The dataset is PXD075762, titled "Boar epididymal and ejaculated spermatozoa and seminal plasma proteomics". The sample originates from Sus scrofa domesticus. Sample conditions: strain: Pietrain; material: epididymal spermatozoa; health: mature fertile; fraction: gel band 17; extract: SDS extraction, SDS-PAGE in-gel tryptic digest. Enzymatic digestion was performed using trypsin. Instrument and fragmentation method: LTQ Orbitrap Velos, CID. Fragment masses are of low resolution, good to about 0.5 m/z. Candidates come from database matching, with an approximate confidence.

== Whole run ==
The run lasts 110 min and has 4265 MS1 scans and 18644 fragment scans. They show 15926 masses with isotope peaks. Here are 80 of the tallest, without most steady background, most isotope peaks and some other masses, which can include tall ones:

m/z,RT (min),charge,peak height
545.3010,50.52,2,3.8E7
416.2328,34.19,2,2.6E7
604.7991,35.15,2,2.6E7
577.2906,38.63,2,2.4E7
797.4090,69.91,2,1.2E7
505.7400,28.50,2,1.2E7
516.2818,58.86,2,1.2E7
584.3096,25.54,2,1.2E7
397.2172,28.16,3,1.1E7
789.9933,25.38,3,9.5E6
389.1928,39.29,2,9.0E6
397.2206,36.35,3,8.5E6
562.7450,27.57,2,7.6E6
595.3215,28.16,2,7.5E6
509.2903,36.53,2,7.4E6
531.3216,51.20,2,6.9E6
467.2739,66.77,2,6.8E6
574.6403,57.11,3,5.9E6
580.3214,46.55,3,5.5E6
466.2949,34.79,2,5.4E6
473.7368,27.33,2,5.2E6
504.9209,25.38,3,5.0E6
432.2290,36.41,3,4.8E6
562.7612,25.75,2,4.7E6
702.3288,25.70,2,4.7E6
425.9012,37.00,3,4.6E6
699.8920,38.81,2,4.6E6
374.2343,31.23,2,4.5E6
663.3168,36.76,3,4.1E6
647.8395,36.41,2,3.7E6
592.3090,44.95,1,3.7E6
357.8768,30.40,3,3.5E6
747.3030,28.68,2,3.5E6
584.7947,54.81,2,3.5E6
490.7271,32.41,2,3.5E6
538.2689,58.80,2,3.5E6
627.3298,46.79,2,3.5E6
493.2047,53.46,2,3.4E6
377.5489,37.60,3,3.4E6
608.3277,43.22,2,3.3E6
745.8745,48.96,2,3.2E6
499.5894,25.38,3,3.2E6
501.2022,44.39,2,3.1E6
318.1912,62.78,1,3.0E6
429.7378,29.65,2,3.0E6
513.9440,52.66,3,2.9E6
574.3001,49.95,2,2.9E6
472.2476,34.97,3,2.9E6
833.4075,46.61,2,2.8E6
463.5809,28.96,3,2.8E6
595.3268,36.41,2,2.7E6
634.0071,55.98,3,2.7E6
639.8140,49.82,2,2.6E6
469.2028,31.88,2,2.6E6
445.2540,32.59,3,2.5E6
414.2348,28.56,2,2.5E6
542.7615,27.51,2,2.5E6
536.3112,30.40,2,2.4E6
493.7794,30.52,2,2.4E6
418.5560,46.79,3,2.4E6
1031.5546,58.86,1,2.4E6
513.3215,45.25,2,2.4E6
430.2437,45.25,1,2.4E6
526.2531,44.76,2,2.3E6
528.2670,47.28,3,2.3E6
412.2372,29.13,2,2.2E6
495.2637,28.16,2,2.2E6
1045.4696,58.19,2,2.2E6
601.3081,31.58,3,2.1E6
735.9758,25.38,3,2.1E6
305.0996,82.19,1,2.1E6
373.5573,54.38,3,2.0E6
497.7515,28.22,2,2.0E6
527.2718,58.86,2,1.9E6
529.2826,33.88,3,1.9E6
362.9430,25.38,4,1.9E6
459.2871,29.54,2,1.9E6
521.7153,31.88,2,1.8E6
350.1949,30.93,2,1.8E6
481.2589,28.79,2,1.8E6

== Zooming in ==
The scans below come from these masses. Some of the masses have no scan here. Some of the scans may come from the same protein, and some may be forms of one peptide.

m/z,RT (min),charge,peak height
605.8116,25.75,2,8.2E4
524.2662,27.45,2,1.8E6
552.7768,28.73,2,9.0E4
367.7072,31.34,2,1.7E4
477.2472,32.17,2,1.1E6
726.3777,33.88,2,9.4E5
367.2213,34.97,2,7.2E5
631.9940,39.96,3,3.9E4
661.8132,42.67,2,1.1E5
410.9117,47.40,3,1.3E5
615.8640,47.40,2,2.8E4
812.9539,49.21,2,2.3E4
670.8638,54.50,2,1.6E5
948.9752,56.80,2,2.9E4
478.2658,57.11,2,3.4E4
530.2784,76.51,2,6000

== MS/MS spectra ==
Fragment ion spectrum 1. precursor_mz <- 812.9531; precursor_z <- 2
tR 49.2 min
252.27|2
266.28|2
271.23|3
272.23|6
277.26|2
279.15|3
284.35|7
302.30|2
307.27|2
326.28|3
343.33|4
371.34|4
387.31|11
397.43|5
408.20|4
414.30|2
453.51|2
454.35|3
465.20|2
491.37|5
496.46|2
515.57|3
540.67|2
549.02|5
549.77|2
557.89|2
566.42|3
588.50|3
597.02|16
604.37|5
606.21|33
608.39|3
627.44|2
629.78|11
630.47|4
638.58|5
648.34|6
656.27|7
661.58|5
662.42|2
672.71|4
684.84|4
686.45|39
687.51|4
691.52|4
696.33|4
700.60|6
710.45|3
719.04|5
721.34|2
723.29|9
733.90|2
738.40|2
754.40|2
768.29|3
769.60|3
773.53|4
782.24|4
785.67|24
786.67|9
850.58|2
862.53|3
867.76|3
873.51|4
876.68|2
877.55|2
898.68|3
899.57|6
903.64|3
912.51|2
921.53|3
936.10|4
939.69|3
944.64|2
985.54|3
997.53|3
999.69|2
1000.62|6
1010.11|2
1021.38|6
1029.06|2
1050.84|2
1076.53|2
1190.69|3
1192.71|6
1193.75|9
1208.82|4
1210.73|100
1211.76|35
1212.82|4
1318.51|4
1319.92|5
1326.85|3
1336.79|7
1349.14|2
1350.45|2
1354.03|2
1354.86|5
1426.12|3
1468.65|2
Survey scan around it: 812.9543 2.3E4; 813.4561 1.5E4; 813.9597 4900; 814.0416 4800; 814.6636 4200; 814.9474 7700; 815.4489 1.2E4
Top hit: VTTLPNTLVGNTAAPR
Reliability: high, 99%
From: lysophospholipase (PNPLA7, A0A8D1X8Y3)
Ions assigned: y2 272.23; b3 302.30; y3-NH3 326.28; y3 343.33; a4 387.31; y4 414.30; y12-H2O^2+ 597.02; y12^2+ 606.21; b6-H2O 608.39; y7 686.45; y7 isotope 687.51; b7-NH3 710.45; y8 785.67; y8 isotope 786.67; y9 898.68; b9-H2O 921.53; b9 939.69; y10 999.69; y12-H2O 1192.71; b12-H2O or y12-NH3 1193.75; y12 1210.73; b14-NH3 1336.79

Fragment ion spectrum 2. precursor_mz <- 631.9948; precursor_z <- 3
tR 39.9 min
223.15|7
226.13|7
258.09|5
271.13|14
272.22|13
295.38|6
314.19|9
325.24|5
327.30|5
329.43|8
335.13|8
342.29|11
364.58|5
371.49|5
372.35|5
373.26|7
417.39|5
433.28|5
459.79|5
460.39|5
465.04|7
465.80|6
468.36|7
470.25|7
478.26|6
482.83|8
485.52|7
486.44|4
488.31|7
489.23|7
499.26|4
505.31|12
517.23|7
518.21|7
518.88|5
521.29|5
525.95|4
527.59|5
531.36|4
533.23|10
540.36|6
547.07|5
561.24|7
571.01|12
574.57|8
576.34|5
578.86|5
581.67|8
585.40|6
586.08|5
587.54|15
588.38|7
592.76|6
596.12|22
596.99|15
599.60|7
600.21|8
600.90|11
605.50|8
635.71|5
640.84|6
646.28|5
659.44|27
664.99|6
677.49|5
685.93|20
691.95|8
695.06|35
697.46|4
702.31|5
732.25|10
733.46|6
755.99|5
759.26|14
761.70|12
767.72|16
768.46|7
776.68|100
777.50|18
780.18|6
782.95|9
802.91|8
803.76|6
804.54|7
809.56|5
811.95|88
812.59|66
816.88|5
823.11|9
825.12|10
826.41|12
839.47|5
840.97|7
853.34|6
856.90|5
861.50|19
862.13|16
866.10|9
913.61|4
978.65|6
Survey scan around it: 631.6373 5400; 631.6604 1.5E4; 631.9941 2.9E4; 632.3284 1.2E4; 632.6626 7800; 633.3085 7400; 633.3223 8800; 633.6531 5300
Top hit: GNVAYATSTGGIVNKMPGR at M+1
Reliability: high, 99%
From: Isoaspartyl peptidase/L-asparaginase (ASRGL1, A0A4X1VGM4)
Ions assigned: b3 271.13; a4 314.19; b4 342.29; y4 460.39; b5 505.31; b6 576.34; b13-H2O^2+ 587.54; y13^2+ or b7-H2O 659.44; b7 677.49; y14-H2O^2+ 685.93; y14^2+ 695.06; y15^2+ 776.68; b16^2+ 782.95; y16^2+ 811.95; y17^2+ 861.50

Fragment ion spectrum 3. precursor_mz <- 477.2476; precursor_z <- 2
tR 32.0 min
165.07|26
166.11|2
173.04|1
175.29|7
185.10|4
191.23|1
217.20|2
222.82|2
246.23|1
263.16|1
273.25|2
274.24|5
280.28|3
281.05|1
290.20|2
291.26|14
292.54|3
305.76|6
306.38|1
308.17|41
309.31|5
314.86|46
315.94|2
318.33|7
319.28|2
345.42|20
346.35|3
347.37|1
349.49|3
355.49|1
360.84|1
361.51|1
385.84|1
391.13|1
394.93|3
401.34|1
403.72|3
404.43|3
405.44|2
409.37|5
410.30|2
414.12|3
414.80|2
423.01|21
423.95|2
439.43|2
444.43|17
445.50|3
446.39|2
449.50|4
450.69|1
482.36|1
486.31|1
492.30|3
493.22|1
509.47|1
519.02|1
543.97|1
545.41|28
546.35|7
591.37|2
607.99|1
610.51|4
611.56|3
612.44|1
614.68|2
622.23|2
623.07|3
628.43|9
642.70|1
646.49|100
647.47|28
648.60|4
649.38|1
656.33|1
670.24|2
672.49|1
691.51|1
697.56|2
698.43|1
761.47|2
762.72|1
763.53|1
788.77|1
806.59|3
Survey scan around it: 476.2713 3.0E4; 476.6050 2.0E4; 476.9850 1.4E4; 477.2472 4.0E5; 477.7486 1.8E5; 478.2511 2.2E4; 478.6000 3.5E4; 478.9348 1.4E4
Top hit: FC(cam)TTVAVR
Reliability: high, 99%
From: Lymphocyte antigen 6 family member K (LY6K, A0A4X1UTL0)
Ions assigned: y1 175.29; y2 274.24; a2 280.28; b2 308.17; y6-H2O^2+ 314.86; y3 345.42; b3 409.37; b3 isotope 410.30; y4 444.43; y4 isotope 445.50; b4-H2O 492.30; b4-H2O isotope 493.22; y5 545.41; y5 isotope 546.35; b5-H2O 591.37; y6-H2O 628.43; y6 646.49; y6 isotope 647.47; y7 806.59

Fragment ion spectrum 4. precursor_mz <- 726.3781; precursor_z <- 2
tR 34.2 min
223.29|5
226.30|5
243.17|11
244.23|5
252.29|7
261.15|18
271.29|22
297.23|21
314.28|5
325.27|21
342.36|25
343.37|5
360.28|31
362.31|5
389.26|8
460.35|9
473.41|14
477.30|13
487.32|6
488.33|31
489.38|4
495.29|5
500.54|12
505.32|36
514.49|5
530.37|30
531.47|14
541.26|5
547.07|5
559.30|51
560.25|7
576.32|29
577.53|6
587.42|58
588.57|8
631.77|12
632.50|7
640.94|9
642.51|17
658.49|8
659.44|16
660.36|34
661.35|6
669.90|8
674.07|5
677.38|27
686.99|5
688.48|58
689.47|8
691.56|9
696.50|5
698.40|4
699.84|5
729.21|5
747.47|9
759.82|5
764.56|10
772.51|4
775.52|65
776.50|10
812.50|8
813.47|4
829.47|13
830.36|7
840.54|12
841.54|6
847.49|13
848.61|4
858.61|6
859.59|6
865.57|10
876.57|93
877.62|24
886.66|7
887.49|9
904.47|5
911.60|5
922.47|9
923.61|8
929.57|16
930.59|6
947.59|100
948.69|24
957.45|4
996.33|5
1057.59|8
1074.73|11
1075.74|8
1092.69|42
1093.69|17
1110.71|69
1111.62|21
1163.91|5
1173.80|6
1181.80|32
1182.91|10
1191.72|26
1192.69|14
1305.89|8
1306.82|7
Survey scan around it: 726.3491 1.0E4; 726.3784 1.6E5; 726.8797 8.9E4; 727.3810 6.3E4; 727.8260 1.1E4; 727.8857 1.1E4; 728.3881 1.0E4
Top hit: GNVAYATSTGGIVNK
Reliability: high, 99%
From: Isoaspartyl peptidase/L-asparaginase (ASRGL1, A0A4X1VGM4)
Ions assigned: a3 or y2-H2O 243.17; y2 261.15; b3 271.29; a4 314.28; b4-NH3 325.27; b4 or y3-H2O 342.36; y3 360.28; y4 473.41; a5 477.30; b5-H2O 487.32; b5-NH3 488.33; b5-NH3 isotope 489.38; b5 505.32; y5 530.37; y5 isotope 531.47; b6-NH3 559.30; b6-NH3 isotope 560.25; b6 576.32; y6 587.42; y6 isotope 588.57; y13^2+ 640.94; b7-H2O 659.44; b7-NH3 660.36; b7-NH3 isotope 661.35; b7 677.38; y7 688.48; y7 isotope 689.47; b8-NH3 747.47; b8 764.56; y8 775.52; y8 isotope 776.50; b9-H2O 847.49; b9-H2O isotope 848.61; y9-H2O 858.61; y9-NH3 859.59; b9 865.57; y9 876.57; y9 isotope 877.62; b10-H2O 904.47; b10 922.47; y10-H2O 929.57; y10 947.59; y10 isotope 948.69; b12 1092.69; b12 isotope 1093.69; y11 1110.71; y11 isotope 1111.62; b13-H2O 1173.80; y12 1181.80; y12 isotope 1182.91; b13 1191.72; b13 isotope 1192.69

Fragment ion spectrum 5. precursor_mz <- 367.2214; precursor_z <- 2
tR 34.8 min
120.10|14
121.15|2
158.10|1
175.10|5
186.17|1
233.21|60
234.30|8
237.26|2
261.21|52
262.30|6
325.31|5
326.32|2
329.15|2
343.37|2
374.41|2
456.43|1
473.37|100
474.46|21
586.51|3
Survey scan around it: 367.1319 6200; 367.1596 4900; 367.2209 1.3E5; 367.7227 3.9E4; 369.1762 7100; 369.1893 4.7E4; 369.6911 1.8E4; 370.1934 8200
Top hit: FIVAAGR
Reliability: low, 50%
Other contenders: FLVAAGR (low, 50%)
From: Rap-GAP domain-containing protein (A0A8D0NPQ0)
Ions assigned, assuming the first: y1 175.10; a2 233.21; y5^2+ 237.26; b2 261.21; y5 473.37; y5 isotope 474.46; y6 586.51

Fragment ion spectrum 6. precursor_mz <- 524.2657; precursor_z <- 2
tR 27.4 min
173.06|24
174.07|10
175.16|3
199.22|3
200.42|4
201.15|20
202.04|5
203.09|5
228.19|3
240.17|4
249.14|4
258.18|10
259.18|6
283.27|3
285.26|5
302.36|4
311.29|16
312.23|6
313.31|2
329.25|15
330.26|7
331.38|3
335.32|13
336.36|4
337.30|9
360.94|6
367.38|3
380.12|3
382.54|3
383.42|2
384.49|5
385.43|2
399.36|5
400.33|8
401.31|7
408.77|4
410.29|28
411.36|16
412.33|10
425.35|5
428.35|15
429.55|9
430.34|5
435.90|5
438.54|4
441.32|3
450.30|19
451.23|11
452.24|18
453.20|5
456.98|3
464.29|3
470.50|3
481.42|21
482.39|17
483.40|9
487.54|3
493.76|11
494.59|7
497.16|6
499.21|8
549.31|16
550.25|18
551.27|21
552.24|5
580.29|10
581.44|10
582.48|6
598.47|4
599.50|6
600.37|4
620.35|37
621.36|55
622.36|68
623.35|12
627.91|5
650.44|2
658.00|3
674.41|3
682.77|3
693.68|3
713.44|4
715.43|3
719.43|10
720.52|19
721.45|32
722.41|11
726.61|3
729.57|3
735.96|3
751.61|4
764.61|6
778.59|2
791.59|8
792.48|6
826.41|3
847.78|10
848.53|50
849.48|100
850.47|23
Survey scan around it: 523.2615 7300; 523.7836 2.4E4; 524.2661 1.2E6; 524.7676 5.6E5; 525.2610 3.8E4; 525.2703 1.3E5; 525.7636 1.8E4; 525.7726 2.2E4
Top hit: TVGAVAVDC(cam)R
Reliability: high, 99%
From: Isoaspartyl peptidase/L-asparaginase (ASRGL1, A0A4X1VGM4)
Ions assigned: y1 175.16; b2 201.15; b3-H2O 240.17; b3 258.18; b4 329.25; y2 335.32; a5 400.33; b5-H2O 410.29; b5 428.35; y3 450.30; b6-H2O 481.42; y4 549.31; b7 598.47; y5 620.35; b8 713.44; y6 719.43

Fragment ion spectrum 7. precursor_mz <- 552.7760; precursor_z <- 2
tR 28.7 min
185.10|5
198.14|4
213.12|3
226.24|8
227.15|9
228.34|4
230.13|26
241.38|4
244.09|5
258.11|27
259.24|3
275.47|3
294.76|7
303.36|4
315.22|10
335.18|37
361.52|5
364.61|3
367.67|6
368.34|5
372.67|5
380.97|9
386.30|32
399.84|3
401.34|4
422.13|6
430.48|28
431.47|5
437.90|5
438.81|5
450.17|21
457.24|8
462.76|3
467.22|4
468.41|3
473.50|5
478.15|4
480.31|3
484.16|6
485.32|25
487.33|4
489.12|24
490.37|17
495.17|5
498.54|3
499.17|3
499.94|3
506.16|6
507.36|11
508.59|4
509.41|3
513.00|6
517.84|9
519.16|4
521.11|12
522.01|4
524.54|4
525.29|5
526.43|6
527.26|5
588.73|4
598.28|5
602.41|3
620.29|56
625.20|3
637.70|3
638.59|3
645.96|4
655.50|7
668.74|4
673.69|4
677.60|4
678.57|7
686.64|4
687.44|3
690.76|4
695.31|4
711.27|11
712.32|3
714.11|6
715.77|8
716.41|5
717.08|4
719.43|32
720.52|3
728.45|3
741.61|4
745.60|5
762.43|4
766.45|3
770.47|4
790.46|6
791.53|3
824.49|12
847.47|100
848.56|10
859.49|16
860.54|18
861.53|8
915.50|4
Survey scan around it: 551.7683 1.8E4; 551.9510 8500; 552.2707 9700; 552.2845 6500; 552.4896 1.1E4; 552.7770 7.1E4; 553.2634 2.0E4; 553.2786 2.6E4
Against scan 6, this peptide measures about 57.02 Da heavier. Shared peaks include that scan's y2, y3, y5 and y6. Shifted by that mass: that scan's b2 to 258.11 (b3 here), b3 to 315.22 (b4 here), b4 to 386.30 (b5 here), b5 to 485.32 (b6 here), b7 to 655.50 (b8 here).
Top hit: GTVGAVAVDC(cam)R
Reliability: high, 99%
From: Isoaspartyl peptidase/L-asparaginase (ASRGL1, A0A4X1VGM4)
Ions assigned: a3 230.13; b3 258.11; b4 315.22; y2 335.18; b5 386.30; y3 450.17; b6 485.32; y5 620.29; b8 655.50; y6 719.43; y6 isotope 720.52; b9 770.47; y7 790.46; y7 isotope 791.53; y8 847.47; y8 isotope 848.56

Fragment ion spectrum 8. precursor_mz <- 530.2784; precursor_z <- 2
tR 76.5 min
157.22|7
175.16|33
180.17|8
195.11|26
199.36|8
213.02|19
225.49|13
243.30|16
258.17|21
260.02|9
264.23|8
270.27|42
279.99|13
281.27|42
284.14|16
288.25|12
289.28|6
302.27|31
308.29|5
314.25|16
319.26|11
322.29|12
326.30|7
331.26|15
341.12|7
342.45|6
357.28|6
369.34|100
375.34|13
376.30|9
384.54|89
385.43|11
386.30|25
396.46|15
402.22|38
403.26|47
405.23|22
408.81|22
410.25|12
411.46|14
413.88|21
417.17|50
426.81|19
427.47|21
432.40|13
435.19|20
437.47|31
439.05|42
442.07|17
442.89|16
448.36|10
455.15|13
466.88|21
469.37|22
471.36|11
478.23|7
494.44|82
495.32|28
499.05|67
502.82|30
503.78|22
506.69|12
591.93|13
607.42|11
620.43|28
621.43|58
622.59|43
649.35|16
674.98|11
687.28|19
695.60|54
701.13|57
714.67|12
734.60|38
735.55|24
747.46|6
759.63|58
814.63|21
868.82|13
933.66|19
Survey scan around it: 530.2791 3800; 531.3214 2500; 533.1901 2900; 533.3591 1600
Top hit: (pyro)-QTLLDM(ox)IAR
Reliability: fairly high, 90%
From: Cullin-3 (CUL3, A0A8D1TP15)
Ions assigned: y1-H2O 157.22; y1 175.16; b2-H2O 195.11; b2 213.02; b3-H2O 308.29; b3 326.30; y3-H2O 341.12; y3-NH3 342.45; y5 621.43; y6 734.60; b7 814.63

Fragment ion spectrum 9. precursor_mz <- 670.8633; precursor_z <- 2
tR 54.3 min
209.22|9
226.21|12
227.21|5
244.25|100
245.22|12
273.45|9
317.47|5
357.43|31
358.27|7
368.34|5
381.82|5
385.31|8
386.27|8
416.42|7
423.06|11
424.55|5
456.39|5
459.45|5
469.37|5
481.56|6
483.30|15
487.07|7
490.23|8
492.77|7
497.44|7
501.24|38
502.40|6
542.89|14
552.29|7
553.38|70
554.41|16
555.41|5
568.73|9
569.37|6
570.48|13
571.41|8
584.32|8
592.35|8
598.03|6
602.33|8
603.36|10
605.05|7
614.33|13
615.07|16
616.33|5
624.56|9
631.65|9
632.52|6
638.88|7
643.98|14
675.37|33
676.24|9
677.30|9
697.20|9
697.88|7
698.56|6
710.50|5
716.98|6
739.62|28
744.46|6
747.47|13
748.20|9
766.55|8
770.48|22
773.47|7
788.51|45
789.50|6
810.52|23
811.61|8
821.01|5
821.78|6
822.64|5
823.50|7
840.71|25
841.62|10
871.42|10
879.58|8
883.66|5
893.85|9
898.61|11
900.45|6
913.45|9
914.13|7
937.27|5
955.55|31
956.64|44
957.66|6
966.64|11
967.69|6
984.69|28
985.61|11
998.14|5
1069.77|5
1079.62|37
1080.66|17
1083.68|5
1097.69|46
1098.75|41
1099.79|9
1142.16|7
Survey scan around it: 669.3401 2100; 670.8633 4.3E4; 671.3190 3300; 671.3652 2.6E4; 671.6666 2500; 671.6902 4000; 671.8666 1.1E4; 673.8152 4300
Top hit: (ac)-ASGKDTWPVLPK
Reliability: high, 99%
From: Testis expressed 43 (SPMIP10, A0A8D1APA3)
Ions assigned: y2-H2O 226.21; y2 244.25; y3 357.43; b4-H2O 368.34; b4 386.27; y4 456.39; b5-H2O 483.30; b5 501.24; b5 isotope 502.40; y5 553.38; y5 isotope 554.41; b6-H2O 584.32; b6 602.33; y6 739.62; b7-H2O 770.48; b7 788.51; b7 isotope 789.50; y7 840.71; y7 isotope 841.62; y8 955.55; b9-H2O 966.64; b9 984.69; b9 isotope 985.61; b10-H2O 1079.62; y9 1083.68; b10 1097.69; b10 isotope 1098.75

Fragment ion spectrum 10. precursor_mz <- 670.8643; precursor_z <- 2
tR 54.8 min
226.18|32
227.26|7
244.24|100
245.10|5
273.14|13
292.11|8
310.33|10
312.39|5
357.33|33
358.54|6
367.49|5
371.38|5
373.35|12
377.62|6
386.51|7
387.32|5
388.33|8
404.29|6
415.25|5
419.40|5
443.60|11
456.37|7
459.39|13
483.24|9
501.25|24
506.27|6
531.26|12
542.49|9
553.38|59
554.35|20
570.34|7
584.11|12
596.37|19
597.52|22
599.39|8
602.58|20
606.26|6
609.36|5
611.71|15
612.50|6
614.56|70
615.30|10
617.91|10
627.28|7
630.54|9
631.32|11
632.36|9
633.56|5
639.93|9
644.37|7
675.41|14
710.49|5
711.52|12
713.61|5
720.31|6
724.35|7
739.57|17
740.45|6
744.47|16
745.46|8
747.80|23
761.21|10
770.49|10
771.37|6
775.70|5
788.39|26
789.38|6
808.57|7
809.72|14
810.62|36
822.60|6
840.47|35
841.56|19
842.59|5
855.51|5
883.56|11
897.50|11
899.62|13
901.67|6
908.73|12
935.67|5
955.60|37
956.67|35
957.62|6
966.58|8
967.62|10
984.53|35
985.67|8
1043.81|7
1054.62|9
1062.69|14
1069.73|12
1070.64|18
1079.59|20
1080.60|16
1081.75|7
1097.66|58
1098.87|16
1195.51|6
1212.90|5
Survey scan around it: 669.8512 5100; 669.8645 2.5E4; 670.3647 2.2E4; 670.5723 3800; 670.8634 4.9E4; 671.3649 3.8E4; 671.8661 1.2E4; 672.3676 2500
Same precursor as scan 9. Shared peaks include that scan's b10, y2, y3, y4, y5, y6, y7 and y8.
Top hit: (ac)-ASGKDTWPVLPK
Reliability: high, 99%
From: Testis expressed 43 (SPMIP10, A0A8D1APA3)
Ions assigned: y2-H2O 226.18; y2 244.24; y3 357.33; y4 456.37; b5-H2O 483.24; b5 501.25; y9^2+ 542.49; y5 553.38; y5 isotope 554.35; y11^2+ 614.56; y6 739.57; y6 isotope 740.45; b7-H2O 770.49; b7 788.39; b7 isotope 789.38; y7-H2O 822.60; y7 840.47; y7 isotope 841.56; y8 955.60; b9-H2O 966.58; b9-NH3 967.62; b9 984.53; b9 isotope 985.67; b10-H2O 1079.59; b10 1097.66

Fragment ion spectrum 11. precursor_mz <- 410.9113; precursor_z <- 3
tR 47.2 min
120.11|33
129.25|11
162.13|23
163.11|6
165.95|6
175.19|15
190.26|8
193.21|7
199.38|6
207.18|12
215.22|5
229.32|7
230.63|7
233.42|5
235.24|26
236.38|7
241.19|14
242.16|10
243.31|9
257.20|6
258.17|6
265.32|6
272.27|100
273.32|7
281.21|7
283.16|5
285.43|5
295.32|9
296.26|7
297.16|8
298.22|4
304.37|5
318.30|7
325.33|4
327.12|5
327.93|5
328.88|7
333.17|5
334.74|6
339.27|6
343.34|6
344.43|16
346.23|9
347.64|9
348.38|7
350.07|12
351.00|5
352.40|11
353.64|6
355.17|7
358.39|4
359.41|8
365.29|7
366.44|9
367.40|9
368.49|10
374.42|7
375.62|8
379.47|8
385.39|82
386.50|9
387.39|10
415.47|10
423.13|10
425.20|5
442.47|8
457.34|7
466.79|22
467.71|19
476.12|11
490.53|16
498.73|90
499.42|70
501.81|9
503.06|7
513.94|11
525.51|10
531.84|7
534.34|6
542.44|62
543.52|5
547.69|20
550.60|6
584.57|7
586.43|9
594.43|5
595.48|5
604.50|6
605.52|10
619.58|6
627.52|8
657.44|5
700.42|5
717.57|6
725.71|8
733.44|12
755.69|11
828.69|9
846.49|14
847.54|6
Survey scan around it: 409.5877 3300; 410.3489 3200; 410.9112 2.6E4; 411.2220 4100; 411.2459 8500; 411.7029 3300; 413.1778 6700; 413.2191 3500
Top hit: FSLKQELIPR
Reliability: high, 99%
From: Testis expressed 43 (SPMIP10, A0A8D1APA3)
Ions assigned: imm(F) 120.11; y1 175.19; a2 207.18; b2 235.24; y2 272.27; y3 385.39; y3 isotope 386.50; y7^2+ 442.47; y8^2+ 498.73; y9^2+ 542.44; b5-H2O 586.43; b5 604.50; y5 627.52; b6 733.44; b7 846.49; b7 isotope 847.54

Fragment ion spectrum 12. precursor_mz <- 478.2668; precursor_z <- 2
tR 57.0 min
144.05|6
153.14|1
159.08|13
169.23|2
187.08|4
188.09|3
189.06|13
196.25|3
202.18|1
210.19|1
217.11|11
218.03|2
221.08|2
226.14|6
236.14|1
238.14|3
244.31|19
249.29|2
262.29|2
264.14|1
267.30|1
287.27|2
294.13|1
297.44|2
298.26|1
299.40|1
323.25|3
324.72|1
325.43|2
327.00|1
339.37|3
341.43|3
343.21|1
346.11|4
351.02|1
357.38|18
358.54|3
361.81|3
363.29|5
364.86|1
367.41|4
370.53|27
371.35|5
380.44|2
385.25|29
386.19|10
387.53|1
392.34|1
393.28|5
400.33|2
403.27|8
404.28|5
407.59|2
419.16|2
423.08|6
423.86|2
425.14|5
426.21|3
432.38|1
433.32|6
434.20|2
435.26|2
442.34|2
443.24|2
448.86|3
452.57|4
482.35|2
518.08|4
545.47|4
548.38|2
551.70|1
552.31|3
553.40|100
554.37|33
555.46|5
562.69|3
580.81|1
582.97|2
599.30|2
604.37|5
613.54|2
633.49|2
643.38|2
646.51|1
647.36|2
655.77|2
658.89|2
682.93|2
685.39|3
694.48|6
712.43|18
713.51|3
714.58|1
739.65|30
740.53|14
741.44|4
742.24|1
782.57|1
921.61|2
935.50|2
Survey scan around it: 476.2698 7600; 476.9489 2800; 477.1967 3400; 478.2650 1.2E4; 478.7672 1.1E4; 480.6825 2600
Against scan 9, the neutral mass is about 385.19 Da lighter. The peaks in common include that scan's y2, y3, y5 and y6. Shifted by that mass: scan 9's b6 to 217.11 (b2 here), b7 to 403.27 (b3 here), b9 to 599.30 (b5 here), b10 to 712.43 (b6 here).
Top hit: DTWPVLPK
Reliability: fairly high, 90%
From: Testis expressed 43 (SPMIP10, A0A8D1APA3)
Ions assigned: imm(W) 159.08; a2 189.06; b2 217.11; y2 244.31; y3-H2O 339.37; y3 357.38; y3 isotope 358.54; y6^2+ 370.53; b3-H2O 385.25; b3-H2O isotope 386.19; b3 403.27; y5 553.40; y5 isotope 554.37; b5 599.30; b6-H2O 694.48; b6 712.43; b6 isotope 713.51; y6 739.65; y6 isotope 740.53

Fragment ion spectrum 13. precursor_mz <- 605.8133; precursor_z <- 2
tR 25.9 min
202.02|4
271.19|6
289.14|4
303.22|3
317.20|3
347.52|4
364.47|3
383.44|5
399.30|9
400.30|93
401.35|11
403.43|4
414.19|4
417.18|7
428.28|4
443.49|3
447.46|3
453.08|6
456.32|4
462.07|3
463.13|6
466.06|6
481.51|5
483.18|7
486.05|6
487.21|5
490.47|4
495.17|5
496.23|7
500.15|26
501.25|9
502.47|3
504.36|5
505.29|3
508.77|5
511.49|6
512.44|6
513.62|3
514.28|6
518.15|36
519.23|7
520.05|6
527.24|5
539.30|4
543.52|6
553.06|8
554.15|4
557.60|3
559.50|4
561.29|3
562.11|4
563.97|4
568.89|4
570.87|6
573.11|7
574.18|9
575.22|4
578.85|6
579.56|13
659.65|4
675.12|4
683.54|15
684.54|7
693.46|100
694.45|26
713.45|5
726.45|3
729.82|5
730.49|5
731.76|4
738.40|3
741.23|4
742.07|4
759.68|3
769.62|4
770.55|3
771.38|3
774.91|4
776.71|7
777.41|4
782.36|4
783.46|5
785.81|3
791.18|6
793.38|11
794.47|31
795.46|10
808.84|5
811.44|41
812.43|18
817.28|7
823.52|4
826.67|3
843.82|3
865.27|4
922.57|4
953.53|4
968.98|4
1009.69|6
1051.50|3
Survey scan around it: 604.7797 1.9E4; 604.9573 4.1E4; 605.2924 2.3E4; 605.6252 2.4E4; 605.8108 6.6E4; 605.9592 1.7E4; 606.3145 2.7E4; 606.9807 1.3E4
Top hit: NSSQTPPVPGAR
Reliability: high, 99%
From: Uncharacterized protein (A0A8D1L8S2)
Ions assigned: b2 202.02; b3-H2O 271.19; b3 289.14; y3 303.22; b4-H2O 399.30; y4 400.30; y4 isotope 401.35; b4 417.18; b5-H2O 500.15; b5 518.15; b5 isotope 519.23; y7 693.46; y7 isotope 694.45; y8-NH3 777.41; b8-H2O 793.38; y8 794.47; y8 isotope 795.46; b8 811.44; b8 isotope 812.43; y9 922.57

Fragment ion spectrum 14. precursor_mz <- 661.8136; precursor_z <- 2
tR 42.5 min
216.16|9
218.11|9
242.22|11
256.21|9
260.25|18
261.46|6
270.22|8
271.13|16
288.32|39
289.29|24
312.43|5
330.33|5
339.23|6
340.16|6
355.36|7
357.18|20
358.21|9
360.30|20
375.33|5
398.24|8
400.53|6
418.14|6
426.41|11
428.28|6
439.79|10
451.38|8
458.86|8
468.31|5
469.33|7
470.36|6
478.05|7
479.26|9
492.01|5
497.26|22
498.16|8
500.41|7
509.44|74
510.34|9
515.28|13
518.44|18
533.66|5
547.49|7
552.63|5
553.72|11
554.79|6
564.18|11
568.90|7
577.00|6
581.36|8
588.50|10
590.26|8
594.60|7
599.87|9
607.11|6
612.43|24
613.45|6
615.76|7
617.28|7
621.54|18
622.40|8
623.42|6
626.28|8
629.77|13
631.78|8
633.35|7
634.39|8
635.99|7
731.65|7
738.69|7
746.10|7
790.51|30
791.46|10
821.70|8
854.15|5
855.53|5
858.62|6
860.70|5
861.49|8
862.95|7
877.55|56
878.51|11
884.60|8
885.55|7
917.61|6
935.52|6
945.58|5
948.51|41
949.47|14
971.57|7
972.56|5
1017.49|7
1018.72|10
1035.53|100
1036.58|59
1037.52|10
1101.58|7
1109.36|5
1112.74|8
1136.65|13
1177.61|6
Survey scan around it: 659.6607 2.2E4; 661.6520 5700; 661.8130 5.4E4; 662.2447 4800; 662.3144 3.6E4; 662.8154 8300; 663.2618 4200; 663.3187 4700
Top hit: WTSASM(ox)PWAAAK
Reliability: high, 99%
From: Isoaspartyl peptidase/L-asparaginase (ASRGL1, A0A4X1VGM4)
Ions assigned: y2 218.11; a2 260.25; b2-H2O 270.22; b2 288.32; y3 289.29; b3-H2O 357.18; y4 360.30; b3 375.33; b4-H2O 428.28; y10-H2O^2+ 509.44; b5-H2O 515.28; y10^2+ 518.44; y11^2+ 568.90; y7 790.51; y7 isotope 791.46; y8 877.55; y8 isotope 878.51; a8 935.52; b8-H2O 945.58; y9 948.51; y9 isotope 949.47; y10 1035.53; y10 isotope 1036.58; y11 1136.65

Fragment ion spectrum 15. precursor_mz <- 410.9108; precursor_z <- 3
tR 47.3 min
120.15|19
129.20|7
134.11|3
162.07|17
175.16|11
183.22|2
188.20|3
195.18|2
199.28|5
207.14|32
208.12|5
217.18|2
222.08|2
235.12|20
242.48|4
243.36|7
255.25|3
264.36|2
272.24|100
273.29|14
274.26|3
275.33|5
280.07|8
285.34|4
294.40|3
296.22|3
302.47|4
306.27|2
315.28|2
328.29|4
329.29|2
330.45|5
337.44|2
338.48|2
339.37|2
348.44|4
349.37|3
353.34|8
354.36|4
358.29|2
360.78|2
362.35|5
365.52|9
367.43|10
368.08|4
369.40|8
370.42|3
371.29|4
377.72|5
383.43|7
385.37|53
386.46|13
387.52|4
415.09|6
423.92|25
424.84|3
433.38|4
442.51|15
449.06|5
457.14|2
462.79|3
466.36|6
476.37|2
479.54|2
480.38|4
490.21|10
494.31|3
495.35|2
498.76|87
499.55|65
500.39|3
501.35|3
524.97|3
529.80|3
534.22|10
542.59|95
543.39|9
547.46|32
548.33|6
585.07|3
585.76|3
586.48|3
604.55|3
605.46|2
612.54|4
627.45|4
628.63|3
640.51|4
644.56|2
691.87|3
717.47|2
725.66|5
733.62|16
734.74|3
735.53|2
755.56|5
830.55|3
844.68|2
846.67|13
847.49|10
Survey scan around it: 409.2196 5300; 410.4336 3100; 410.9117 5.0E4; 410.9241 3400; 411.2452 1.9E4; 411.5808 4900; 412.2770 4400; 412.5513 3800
The same precursor as scan 11 and at about the same time. Shared peaks include that scan's b6, b7, y1, y2, y3, y5, y7^2+ and y9^2+.
Top hit: FSLKQELIPR
Reliability: high, 99%
From: Testis expressed 43 (SPMIP10, A0A8D1APA3)
Ions assigned: imm(F) 120.15; y1 175.16; a2 207.14; b2 235.12; y2 272.24; b3 348.44; b6^2+ or y3-H2O 367.43; y6-H2O^2+ 369.40; y3 385.37; y3 isotope 386.46; b7^2+ 423.92; y7^2+ 442.51; b4 476.37; y8^2+ or y4 498.76; y9^2+ 542.59; b5 604.55; y5 627.45; b6 733.62; b6 isotope 734.74; y6 755.56; b7 846.67

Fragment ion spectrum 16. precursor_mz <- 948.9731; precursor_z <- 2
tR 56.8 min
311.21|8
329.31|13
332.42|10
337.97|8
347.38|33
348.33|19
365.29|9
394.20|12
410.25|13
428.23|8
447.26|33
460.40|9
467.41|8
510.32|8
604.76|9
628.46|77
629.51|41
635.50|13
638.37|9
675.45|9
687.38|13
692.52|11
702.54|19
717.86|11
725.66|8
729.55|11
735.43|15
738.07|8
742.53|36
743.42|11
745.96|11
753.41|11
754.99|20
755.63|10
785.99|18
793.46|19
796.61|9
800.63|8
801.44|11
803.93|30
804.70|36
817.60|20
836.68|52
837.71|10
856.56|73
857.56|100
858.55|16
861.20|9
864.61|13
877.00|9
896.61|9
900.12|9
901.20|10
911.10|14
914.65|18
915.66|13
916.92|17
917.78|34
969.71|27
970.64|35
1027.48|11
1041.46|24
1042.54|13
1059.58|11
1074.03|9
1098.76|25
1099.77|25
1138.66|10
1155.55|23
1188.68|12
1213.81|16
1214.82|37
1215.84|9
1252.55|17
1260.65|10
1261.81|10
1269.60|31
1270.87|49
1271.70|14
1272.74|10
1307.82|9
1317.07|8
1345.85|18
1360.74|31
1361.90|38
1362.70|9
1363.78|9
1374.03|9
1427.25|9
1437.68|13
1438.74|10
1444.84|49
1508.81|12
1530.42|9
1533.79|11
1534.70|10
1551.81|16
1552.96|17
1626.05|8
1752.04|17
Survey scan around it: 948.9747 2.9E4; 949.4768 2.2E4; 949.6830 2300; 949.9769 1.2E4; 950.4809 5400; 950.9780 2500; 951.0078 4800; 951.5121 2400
Top hit: ILYM(ox)M(ox)DEINNPALTVK
Reliability: high, 99%
From: Cytochrome c oxidase subunit 2 (MT-CO2, P50667)
Ions assigned: y3-H2O 329.31; y3 347.38; y4 460.40; y6 628.46; y6 isotope 629.51; y7 742.53; y7 isotope 743.42; y8 856.56; y9 969.71; b8 1041.46; b8 isotope 1042.54; y10 1098.76; b9 1155.55; y11 1213.81; b10-NH3 1252.55; b10 1269.60; y12 1360.74; b12 1437.68; b12 isotope 1438.74; b13-NH3 1533.79; b13-NH3 isotope 1534.70

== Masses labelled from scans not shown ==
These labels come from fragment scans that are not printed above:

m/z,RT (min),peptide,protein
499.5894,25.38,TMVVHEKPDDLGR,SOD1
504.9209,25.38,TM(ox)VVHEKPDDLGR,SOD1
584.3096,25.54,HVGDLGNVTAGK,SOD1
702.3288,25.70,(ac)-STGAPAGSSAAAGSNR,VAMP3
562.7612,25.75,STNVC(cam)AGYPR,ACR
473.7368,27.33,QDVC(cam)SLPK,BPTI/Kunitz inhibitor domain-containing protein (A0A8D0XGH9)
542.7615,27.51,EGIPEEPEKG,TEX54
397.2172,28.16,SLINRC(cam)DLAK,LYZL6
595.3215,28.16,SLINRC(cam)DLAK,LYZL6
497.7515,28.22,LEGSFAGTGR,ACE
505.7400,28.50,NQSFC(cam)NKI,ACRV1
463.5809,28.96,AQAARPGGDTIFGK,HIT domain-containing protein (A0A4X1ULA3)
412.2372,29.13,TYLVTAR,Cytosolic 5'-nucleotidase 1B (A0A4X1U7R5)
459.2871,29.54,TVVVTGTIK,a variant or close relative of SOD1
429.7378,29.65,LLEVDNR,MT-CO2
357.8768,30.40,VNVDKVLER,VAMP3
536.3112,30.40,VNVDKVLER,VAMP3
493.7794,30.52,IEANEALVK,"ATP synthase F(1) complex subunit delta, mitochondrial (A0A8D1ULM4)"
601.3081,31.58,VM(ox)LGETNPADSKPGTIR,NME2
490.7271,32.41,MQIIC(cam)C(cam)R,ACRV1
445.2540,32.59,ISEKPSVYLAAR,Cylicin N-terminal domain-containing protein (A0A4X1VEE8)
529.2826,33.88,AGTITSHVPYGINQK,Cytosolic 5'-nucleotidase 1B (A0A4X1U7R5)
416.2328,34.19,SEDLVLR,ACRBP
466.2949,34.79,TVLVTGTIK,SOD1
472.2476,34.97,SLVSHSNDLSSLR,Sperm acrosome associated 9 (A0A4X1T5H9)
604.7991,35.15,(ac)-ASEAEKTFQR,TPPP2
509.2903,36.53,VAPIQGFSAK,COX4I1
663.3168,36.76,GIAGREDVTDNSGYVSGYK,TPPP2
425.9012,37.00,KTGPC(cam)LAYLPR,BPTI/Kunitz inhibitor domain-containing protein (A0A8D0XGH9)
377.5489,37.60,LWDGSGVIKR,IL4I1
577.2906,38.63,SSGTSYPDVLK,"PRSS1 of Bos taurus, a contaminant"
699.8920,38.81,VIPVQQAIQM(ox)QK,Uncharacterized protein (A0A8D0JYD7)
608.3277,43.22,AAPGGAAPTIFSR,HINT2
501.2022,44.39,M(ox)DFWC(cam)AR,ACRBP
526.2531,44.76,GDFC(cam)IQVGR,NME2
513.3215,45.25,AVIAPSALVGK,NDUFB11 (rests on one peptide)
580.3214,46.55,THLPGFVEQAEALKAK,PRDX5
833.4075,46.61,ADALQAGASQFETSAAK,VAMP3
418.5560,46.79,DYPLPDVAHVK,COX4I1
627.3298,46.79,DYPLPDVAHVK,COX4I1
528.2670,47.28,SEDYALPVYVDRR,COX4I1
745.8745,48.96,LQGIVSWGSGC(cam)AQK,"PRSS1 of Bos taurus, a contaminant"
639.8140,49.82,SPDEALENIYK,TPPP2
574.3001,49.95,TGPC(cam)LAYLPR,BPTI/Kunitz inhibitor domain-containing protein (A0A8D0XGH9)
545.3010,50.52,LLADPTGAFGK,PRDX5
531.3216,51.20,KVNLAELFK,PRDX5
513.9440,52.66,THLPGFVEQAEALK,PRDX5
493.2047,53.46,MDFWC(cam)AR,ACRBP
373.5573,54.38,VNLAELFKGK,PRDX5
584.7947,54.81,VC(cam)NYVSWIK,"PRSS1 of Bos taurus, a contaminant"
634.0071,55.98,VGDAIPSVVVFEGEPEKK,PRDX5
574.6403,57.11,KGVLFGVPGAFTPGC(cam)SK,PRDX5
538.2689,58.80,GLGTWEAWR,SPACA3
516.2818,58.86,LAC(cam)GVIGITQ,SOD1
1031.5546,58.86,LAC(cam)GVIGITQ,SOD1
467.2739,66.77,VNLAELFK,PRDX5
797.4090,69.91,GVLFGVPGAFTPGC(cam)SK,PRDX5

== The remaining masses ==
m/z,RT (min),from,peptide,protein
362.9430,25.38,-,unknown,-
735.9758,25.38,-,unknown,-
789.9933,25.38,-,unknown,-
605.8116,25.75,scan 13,NSSQTPPVPGAR,Uncharacterized protein (A0A8D1L8S2)
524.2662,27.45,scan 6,TVGAVAVDC(cam)R,ASRGL1
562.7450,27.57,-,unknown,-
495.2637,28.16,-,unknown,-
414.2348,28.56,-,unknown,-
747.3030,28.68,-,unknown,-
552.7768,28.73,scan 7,GTVGAVAVDC(cam)R,ASRGL1
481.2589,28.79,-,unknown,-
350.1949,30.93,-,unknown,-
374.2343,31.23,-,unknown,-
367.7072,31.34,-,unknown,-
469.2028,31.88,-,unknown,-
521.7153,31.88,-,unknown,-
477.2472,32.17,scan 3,FC(cam)TTVAVR,LY6K
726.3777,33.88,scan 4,GNVAYATSTGGIVNK,ASRGL1
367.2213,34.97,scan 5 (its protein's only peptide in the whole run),FIVAAGR (I or L uncertain),Rap-GAP domain-containing protein (A0A8D0NPQ0) (rests on one peptide)
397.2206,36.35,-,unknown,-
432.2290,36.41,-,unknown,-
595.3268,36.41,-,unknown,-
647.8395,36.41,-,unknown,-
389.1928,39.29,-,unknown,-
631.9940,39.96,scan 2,GNVAYATSTGGIVNKMPGR at M+1,ASRGL1
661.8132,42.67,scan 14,WTSASM(ox)PWAAAK,ASRGL1
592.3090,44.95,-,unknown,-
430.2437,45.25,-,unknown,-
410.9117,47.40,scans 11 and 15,FSLKQELIPR,SPMIP10
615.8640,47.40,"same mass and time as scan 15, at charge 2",FSLKQELIPR,SPMIP10
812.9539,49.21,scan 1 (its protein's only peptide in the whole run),VTTLPNTLVGNTAAPR,PNPLA7 (rests on one peptide)
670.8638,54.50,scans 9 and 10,(ac)-ASGKDTWPVLPK,SPMIP10
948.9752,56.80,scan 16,ILYM(ox)M(ox)DEINNPALTVK,MT-CO2
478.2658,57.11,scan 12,DTWPVLPK,SPMIP10
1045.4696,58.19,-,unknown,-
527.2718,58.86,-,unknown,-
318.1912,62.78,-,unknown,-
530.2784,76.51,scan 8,(pyro)-QTLLDM(ox)IAR,CUL3
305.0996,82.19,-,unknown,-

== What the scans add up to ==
- Scans 2, 4, 6, 7 and 14: 5 peptides of Isoaspartyl peptidase/L-asparaginase (ASRGL1, A0A4X1VGM4). These scans cover residues 180-209 and 291-302 of its 321 residues.
- Scans 9, 10, 11, 12 and 15: 3 peptides of Testis expressed 43 (SPMIP10, A0A8D1APA3). These scans cover residues 11-22 and 47-56 of its 143 residues.